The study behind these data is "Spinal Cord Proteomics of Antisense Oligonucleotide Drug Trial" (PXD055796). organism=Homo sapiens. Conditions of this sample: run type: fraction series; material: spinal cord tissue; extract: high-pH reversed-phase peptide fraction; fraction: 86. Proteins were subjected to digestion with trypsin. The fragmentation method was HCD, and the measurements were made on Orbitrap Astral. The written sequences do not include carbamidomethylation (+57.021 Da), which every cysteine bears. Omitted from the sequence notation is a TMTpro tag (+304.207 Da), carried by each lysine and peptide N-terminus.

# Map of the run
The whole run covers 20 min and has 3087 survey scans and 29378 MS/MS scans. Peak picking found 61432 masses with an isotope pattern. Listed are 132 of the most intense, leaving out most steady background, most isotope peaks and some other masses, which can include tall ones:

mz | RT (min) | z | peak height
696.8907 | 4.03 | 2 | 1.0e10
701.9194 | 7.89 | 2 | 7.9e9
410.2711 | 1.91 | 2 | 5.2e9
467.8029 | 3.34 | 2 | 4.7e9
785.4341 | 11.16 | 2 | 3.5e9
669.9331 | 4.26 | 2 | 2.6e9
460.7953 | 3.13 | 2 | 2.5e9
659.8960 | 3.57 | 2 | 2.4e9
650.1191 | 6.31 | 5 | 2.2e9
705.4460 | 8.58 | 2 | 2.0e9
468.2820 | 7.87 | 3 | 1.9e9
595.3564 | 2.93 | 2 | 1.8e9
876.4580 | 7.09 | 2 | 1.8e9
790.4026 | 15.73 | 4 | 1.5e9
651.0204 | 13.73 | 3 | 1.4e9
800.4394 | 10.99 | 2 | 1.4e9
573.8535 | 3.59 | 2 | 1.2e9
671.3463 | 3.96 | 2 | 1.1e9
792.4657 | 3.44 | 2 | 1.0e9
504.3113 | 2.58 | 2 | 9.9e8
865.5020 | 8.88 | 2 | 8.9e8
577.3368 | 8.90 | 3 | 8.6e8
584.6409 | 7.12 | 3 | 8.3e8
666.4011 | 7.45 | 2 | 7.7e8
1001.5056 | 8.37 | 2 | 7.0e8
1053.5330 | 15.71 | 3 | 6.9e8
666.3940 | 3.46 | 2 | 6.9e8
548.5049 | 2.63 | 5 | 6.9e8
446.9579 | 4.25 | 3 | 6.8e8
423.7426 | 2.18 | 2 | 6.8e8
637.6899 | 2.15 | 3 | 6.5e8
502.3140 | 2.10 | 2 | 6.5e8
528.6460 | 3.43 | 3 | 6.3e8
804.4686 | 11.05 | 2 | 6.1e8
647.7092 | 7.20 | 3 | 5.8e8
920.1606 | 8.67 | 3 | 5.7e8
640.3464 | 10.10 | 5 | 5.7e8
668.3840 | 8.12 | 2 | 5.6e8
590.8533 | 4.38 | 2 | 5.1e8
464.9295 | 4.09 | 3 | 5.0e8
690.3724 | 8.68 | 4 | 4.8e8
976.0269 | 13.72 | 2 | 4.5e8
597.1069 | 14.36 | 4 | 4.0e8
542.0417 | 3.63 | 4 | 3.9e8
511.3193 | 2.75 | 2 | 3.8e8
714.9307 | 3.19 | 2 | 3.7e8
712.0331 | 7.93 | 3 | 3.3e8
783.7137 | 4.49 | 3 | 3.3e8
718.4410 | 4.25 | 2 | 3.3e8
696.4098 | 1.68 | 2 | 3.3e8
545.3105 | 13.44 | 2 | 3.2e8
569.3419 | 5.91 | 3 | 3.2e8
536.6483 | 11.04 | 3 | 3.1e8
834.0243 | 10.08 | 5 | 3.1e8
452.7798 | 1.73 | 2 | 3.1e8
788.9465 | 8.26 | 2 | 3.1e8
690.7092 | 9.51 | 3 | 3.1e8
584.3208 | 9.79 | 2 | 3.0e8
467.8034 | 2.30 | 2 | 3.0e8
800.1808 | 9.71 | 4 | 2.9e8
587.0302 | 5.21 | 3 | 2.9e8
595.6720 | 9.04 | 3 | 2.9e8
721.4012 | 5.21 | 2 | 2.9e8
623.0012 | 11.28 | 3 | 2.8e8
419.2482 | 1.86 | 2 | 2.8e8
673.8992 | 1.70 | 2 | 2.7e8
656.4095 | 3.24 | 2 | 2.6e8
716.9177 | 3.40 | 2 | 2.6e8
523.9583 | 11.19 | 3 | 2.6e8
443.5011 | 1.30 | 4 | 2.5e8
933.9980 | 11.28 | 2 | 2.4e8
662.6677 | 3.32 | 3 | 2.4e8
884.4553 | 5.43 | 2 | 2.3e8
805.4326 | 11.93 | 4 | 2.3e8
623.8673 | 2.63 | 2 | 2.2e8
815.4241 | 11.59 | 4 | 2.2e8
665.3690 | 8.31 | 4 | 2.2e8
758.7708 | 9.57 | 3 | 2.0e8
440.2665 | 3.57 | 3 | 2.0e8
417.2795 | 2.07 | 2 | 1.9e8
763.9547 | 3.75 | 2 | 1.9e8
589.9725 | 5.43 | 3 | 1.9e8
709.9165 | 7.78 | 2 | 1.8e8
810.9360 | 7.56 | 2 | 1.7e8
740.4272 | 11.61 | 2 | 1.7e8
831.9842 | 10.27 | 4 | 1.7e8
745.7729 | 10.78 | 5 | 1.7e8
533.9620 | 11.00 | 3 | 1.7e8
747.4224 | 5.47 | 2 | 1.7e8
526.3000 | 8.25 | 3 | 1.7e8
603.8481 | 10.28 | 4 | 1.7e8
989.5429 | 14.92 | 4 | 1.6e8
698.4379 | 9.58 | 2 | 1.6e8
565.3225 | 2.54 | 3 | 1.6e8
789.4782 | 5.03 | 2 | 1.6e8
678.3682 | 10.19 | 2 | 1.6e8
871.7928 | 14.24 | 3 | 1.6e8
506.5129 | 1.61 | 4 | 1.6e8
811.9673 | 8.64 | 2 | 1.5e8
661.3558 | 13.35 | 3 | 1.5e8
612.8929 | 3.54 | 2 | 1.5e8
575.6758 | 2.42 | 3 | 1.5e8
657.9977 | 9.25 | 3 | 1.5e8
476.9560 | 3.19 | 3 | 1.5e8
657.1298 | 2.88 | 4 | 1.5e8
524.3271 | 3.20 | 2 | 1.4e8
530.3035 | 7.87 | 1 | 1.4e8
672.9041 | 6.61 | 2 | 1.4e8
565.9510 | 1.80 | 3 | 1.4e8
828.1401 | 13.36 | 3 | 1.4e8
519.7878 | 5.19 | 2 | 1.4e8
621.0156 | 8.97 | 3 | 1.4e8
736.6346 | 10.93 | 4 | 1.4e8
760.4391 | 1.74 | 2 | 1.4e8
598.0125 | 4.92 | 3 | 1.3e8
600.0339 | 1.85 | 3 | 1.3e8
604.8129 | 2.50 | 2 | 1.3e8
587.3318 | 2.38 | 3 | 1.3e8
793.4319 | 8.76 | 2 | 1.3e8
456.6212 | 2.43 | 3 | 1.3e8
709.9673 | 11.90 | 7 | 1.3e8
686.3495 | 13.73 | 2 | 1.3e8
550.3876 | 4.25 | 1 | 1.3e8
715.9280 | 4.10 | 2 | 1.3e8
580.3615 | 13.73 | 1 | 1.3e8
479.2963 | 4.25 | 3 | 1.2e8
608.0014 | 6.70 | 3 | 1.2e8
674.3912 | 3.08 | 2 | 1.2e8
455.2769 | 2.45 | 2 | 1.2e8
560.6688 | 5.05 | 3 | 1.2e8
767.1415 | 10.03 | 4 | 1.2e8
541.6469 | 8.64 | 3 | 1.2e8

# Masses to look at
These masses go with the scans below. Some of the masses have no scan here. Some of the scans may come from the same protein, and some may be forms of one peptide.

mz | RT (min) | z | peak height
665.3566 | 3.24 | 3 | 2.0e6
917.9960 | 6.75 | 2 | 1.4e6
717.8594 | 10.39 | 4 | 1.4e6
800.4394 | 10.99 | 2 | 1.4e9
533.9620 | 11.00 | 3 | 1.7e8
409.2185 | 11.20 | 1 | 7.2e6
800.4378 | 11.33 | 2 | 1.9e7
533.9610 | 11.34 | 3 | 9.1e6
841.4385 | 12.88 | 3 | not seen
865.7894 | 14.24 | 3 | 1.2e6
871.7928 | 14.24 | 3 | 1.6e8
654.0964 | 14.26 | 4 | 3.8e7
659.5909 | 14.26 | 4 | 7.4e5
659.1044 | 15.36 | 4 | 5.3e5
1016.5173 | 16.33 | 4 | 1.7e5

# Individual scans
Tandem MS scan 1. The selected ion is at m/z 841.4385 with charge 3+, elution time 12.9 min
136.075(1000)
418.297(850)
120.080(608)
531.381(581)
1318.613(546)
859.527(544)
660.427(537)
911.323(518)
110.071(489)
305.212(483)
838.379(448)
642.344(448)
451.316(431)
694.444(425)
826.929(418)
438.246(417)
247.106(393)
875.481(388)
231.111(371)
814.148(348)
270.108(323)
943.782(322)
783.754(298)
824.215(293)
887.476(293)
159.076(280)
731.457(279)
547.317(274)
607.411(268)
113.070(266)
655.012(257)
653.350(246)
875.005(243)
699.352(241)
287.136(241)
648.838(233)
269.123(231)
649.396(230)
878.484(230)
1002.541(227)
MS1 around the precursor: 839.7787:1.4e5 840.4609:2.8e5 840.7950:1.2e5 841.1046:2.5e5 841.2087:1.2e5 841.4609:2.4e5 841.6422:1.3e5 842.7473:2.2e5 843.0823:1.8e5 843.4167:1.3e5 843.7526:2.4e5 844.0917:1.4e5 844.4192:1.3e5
Proposed peptide: VTSGPSLGSLPPAAMESMESLR selected as M+1 [tentative]
Interpreted peaks: 305.212 is intact tag, 649.396 is b(4), 1318.613 is y(12)

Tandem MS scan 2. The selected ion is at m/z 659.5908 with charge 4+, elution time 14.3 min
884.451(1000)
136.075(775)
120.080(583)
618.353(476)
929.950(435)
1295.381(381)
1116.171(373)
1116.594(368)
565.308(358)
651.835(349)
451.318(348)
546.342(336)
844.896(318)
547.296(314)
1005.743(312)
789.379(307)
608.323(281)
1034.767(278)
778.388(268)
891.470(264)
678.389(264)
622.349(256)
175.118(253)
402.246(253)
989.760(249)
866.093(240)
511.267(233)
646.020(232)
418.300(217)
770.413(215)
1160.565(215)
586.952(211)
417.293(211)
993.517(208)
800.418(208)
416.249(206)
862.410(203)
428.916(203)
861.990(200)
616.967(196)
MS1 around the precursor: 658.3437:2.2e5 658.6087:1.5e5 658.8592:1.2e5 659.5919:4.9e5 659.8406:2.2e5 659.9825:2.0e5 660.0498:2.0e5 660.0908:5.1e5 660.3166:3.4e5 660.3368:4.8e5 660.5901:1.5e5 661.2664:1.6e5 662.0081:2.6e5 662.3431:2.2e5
Proposed peptide: QGQYSPMAIEEQVAVIYAGVR and a sodium ion in place of a proton (+21.982 Da), position not fixed by the fragments [tentative]
Interpreted peaks: 136.075 is imm. Y, 175.118 is y(1), 402.246 is y(4), 565.308 is y(5), 618.353 is b(3), 678.389 is y(6), 770.413 is y(14)²⁺, 884.451 is y(16)²⁺

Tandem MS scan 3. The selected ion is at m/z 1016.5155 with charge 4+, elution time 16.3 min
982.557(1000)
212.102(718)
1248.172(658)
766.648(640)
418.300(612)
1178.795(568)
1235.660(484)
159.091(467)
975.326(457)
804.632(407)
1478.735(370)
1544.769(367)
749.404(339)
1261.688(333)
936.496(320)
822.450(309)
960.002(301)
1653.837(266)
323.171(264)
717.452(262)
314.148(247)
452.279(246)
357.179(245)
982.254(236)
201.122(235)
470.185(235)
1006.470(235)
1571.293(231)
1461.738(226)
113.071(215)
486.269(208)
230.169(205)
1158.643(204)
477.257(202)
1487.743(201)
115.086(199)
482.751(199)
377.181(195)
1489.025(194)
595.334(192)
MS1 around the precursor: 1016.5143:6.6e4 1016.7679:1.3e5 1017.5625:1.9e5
Proposed peptide: TESSLNWLQDPAFVASAYIPESLGSLQGDDDK selected as M+1 [tentative]
Interpreted peaks: 159.091 is imm. W, 822.450 is b(5), 936.496 is b(6), 1235.660 is b(8), 1461.738 is b(10)-NH3, 1478.735 is b(10)

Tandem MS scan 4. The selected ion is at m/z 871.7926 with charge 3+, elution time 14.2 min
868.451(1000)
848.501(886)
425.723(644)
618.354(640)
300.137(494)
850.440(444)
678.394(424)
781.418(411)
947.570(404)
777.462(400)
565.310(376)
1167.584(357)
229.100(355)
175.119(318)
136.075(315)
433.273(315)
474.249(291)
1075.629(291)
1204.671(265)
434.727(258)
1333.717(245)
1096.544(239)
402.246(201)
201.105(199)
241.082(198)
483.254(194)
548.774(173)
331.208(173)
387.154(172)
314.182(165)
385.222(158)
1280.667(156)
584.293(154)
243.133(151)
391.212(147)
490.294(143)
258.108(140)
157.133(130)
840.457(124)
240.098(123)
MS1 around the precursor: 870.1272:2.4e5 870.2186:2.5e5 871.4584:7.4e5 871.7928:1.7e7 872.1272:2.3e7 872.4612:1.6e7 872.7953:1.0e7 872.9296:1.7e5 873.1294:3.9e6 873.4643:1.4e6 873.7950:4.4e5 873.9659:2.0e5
Proposed peptide: QGQYSPMAIEEQVAVIYAGVR [firm]
Interpreted peaks: 136.075 is imm. Y, 175.119 is y(1), 201.105 is int PM-CO, 229.100 is int PM, 240.098 is int EQ-H2O, 243.133 is int IE, 258.108 is int EQ, 300.137 is int PMA, 314.182 is y(3)-NH3, 331.208 is y(3), 385.222 is y(4)-NH3, 387.154 is int EEQ, 402.246 is y(4), 433.273 is b(1), 490.294 is b(2), 565.310 is y(5), 618.354 is b(3), 678.394 is y(6), 777.462 is y(7), 781.418 is b(4), 840.457 is a(5), 848.501 is y(8), 850.440 is b(5)-H2O, 868.451 is b(5), 947.570 is y(9), 1075.629 is y(10), 1096.544 is b(7), 1167.584 is b(8), 1204.671 is y(11), 1280.667 is b(9), 1333.717 is y(12)

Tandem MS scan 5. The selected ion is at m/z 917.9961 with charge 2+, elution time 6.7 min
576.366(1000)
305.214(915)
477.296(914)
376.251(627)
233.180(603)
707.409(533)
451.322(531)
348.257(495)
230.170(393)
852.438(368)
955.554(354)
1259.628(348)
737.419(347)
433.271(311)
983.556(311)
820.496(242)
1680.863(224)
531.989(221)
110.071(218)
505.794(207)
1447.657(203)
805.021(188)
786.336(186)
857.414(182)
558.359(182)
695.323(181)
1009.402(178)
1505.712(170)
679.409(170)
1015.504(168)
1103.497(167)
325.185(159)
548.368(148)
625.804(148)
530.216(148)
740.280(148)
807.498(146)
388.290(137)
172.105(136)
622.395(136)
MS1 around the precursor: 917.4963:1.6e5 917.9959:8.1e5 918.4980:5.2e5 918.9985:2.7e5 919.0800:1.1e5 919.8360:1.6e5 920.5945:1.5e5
Proposed peptide: ATVMLYDDGNK [firm]
Interpreted peaks: 305.214 is intact tag, 348.257 is a(1), 376.251 is b(1), 451.322 is y(1), 477.296 is b(2), 548.368 is a(3), 558.359 is b(3)-H2O, 576.366 is b(3), 622.395 is y(3), 679.409 is a(4), 707.409 is b(4), 737.419 is y(4), 820.496 is b(5), 852.438 is y(5), 983.556 is b(6), 1015.504 is y(6), 1259.628 is y(8)

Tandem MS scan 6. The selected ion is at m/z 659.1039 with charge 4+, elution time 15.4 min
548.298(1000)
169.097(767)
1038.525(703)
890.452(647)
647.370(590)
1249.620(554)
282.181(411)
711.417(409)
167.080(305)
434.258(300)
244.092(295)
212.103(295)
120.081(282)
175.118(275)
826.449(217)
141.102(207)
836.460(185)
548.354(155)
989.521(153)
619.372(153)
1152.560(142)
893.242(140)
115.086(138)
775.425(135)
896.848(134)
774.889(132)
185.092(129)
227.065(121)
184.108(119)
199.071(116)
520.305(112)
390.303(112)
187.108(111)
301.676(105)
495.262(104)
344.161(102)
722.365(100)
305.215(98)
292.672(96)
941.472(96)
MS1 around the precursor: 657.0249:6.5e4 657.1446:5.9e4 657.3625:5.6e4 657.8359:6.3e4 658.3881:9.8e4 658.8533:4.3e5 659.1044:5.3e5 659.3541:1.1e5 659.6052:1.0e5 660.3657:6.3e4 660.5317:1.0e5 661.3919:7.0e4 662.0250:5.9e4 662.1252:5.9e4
Proposed peptide: ENVQDVLPALPNPDDYFLLR selected as M+1 [firm]
Interpreted peaks: 120.081 is imm. F, 141.102 is int PA-CO, 169.097 is int PA, 175.118 is y(1), 184.108 is int PN-CO, 212.103 is int PN, 244.092 is int QD, 282.181 is int LPA, 305.215 is intact tag, 434.258 is b(1), 520.305 is a(2), 548.298 is b(2), 548.354 is y(4), 619.372 is a(3), 647.370 is b(3), 711.417 is y(5), 775.425 is b(4), 826.449 is y(6), 890.452 is b(5), 941.472 is y(7), 989.521 is b(6), 1038.525 is y(8), 1152.560 is y(9), 1249.620 is y(10)

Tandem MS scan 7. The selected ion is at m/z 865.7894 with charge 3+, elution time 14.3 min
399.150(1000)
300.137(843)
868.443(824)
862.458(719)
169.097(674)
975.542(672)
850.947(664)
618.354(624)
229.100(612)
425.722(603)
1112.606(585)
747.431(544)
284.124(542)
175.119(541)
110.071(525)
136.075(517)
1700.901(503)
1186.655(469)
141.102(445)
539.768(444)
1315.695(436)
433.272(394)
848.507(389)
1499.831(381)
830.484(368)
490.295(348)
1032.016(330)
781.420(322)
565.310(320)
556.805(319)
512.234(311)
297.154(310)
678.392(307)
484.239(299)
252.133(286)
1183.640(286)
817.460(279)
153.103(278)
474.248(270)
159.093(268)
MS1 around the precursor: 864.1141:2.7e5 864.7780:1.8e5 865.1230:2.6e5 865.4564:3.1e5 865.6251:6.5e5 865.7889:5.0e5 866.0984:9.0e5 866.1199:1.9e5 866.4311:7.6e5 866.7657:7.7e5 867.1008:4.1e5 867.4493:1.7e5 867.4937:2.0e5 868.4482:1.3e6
Compared with scan 4, this peptide measures about 18.01 Da lighter. Shared peaks include scan 4's b(2), b(3), b(4), b(5), y(1), y(5), y(6) and y(8). Shifted by that mass: that scan's y(11) to 1186.655, y(12) to 1315.695.
Proposed peptide: QGQYSPMAIEE(-18.01)QVAVIYAGVR [fair]
Interpreted peaks: 136.075 is imm. Y, 175.119 is y(1), 300.137 is int PMA, 433.272 is b(1), 490.295 is b(2), 565.310 is y(5), 618.354 is b(3), 678.392 is y(6), 781.420 is b(4), 848.507 is y(8), 868.443 is b(5), 1186.655 is y(11), 1315.695 is y(12), 1499.831 is y(14)

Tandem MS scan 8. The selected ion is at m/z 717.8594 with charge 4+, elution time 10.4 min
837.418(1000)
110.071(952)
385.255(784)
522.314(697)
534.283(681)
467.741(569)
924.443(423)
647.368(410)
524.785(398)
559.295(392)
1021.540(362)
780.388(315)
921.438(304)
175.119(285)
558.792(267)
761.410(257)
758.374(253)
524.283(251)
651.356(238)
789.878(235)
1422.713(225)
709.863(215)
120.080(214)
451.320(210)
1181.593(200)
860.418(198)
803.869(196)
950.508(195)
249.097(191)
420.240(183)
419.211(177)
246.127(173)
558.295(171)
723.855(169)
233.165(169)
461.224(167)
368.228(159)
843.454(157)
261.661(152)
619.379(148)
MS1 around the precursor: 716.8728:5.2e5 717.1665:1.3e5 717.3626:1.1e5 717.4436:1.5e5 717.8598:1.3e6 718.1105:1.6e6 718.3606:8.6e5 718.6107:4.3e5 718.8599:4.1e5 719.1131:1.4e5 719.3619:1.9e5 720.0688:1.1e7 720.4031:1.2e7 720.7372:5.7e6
Proposed peptide: DNINCLFQHCIQALGEEHPIR [firm]
Interpreted peaks: 110.071 is imm. H, 120.080 is imm. F, 175.119 is y(1), 261.661 is y(4)²⁺, 368.228 is y(3)-NH3, 385.255 is y(3), 419.211 is y(7)²⁺, 420.240 is b(1), 522.314 is y(4), 534.283 is b(2), 647.368 is b(3), 651.356 is y(5), 723.855 is b(9)²⁺, 761.410 is b(4), 803.869 is b(10)²⁺, 837.418 is y(7), 860.418 is b(11)²⁺, 921.438 is b(5), 924.443 is b(12)²⁺, 950.508 is y(8), 1021.540 is y(9), 1181.593 is b(7), 1422.713 is y(12)

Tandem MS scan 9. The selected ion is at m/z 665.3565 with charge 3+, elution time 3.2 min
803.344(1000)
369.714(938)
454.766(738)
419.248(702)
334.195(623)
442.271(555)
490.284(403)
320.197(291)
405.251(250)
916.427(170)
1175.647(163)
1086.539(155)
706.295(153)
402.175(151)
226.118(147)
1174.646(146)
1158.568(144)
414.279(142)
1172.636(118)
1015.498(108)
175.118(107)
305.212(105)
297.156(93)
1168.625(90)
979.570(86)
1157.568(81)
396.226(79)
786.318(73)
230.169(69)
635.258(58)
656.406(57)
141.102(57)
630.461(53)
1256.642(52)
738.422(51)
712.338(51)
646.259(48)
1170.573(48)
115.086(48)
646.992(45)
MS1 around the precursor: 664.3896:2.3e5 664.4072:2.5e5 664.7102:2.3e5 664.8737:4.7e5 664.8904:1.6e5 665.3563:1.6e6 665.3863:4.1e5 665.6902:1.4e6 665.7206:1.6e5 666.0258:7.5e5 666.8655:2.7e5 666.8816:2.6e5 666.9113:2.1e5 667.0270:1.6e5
Proposed peptide: HPQAVAAVLPAGGCGER [firm]
Interpreted peaks: 175.118 is y(1), 226.118 is int PQ, 297.156 is int PQA, 305.212 is intact tag, 334.195 is b(3)²⁺, 369.714 is b(4)²⁺, 396.226 is int PQAV, 402.175 is y(8)²⁺, 414.279 is a(1), 419.248 is b(5)²⁺, 442.271 is b(1), 454.766 is b(6)²⁺, 490.284 is b(7)²⁺, 635.258 is y(6), 706.295 is y(7), 738.422 is b(4), 786.318 is y(8)-NH3, 803.344 is y(8), 916.427 is y(9), 979.570 is b(7), 1015.498 is y(10), 1086.539 is y(11), 1157.568 is y(12), 1256.642 is y(13)

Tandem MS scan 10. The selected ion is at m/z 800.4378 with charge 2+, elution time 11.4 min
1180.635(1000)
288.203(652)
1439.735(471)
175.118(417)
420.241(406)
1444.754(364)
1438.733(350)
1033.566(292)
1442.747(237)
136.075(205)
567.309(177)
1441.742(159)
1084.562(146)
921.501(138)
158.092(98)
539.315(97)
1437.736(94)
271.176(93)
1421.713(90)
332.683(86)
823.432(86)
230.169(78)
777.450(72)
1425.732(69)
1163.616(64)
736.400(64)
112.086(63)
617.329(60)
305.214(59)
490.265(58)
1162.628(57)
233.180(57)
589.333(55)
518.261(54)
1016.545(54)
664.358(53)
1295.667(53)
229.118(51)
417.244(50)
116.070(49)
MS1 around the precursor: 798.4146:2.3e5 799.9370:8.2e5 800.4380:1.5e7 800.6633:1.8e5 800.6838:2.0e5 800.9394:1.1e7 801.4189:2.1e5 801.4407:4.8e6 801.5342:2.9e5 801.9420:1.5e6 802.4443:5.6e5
Proposed peptide: DFPLSGYVELR [firm]
Interpreted peaks: 112.086 is imm. R-NH3, 136.075 is imm. Y, 158.092 is y(1)-NH3, 175.118 is y(1), 229.118 is int VE, 271.176 is y(2)-NH3, 288.203 is y(2), 305.214 is intact tag, 417.244 is y(3), 420.241 is b(1), 518.261 is int PLSGY, 539.315 is a(2), 567.309 is b(2), 617.329 is int PLSGYV, 664.358 is b(3), 736.400 is y(6), 777.450 is b(4), 823.432 is y(7), 921.501 is b(6), 1016.545 is y(9)-NH3, 1033.566 is y(9), 1084.562 is b(7), 1162.628 is y(10)-H2O, 1163.616 is y(10)-NH3, 1180.635 is y(10)

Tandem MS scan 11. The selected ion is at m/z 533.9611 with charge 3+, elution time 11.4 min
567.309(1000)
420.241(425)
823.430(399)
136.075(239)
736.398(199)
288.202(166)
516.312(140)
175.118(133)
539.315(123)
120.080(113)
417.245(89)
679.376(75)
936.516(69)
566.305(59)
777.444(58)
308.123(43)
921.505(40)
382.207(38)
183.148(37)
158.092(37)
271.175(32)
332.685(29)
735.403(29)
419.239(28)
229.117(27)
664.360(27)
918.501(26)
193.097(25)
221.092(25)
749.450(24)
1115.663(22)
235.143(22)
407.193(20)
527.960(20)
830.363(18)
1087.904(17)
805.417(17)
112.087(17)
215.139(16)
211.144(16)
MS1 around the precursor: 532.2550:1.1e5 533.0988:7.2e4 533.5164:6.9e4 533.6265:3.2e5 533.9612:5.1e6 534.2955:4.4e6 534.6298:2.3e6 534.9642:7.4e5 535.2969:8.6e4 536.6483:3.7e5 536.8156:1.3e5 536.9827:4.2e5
The same neutral mass as scan 10, at another charge and at about the same time. Shared peaks include that scan's b(3), b(4), b(6), y(1), y(2), y(3), y(6) and y(7).
Proposed peptide: DFPLSGYVELR [firm]
Interpreted peaks: 112.087 is imm. R-NH3, 120.080 is imm. F, 136.075 is imm. Y, 158.092 is y(1)-NH3, 175.118 is y(1), 183.148 is int PL-CO, 193.097 is int GY-CO, 211.144 is int PL, 221.092 is int GY, 229.117 is int VE, 271.175 is y(2)-NH3, 288.202 is y(2), 308.123 is int SGY, 407.193 is int SGYV, 417.245 is y(3), 420.241 is b(1), 516.312 is y(4), 527.960 is precursor-H2O³⁺, 539.315 is a(2), 567.309 is b(2), 664.360 is b(3), 679.376 is y(5), 736.398 is y(6), 749.450 is a(4), 777.444 is b(4), 805.417 is y(7)-H2O, 823.430 is y(7), 918.501 is y(8)-H2O, 921.505 is b(6), 936.516 is y(8)

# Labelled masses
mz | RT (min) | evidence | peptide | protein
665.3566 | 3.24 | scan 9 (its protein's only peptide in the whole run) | HPQAVAAVLPAGGCGER | CRPPA (rests on one peptide)
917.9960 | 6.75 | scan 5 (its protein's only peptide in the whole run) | ATVMLYDDGNK | VASP (rests on one peptide)
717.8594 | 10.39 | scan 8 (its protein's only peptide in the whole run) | DNINCLFQHCIQALGEEHPIR | ARMH3 (rests on one peptide)
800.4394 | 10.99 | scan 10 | DFPLSGYVELR | NDUFS3
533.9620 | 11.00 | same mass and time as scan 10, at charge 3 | DFPLSGYVELR | NDUFS3
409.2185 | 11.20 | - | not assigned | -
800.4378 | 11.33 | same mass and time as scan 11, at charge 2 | DFPLSGYVELR | NDUFS3
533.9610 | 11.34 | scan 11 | DFPLSGYVELR | NDUFS3
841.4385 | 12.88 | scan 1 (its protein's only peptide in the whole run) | VTSGPSLGSLPPAAMESMESLR selected as M+1 (uncertain) | PLD1, if the peptide is right (rests on one peptide)
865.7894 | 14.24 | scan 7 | QGQYSPMAIEE(-18.01)QVAVIYAGVR (uncertain) | ATP5F1A, if the peptide is right
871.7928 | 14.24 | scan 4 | QGQYSPMAIEEQVAVIYAGVR | ATP5F1A
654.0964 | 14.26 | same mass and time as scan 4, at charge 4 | QGQYSPMAIEEQVAVIYAGVR | ATP5F1A
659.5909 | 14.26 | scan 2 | QGQYSPMAIEEQVAVIYAGVR and a sodium ion in place of a proton (+21.982 Da), position not fixed by the fragments (only a guess) | ATP5F1A, if the peptide is right
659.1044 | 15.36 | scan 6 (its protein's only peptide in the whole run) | ENVQDVLPALPNPDDYFLLR selected as M+1 | SEC14L2 (or a close relative) (rests on one peptide)
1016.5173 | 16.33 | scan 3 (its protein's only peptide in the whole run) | TESSLNWLQDPAFVASAYIPESLGSLQGDDDK selected as M+1 (only a guess) | SEMA4B, if the peptide is right (rests on one peptide)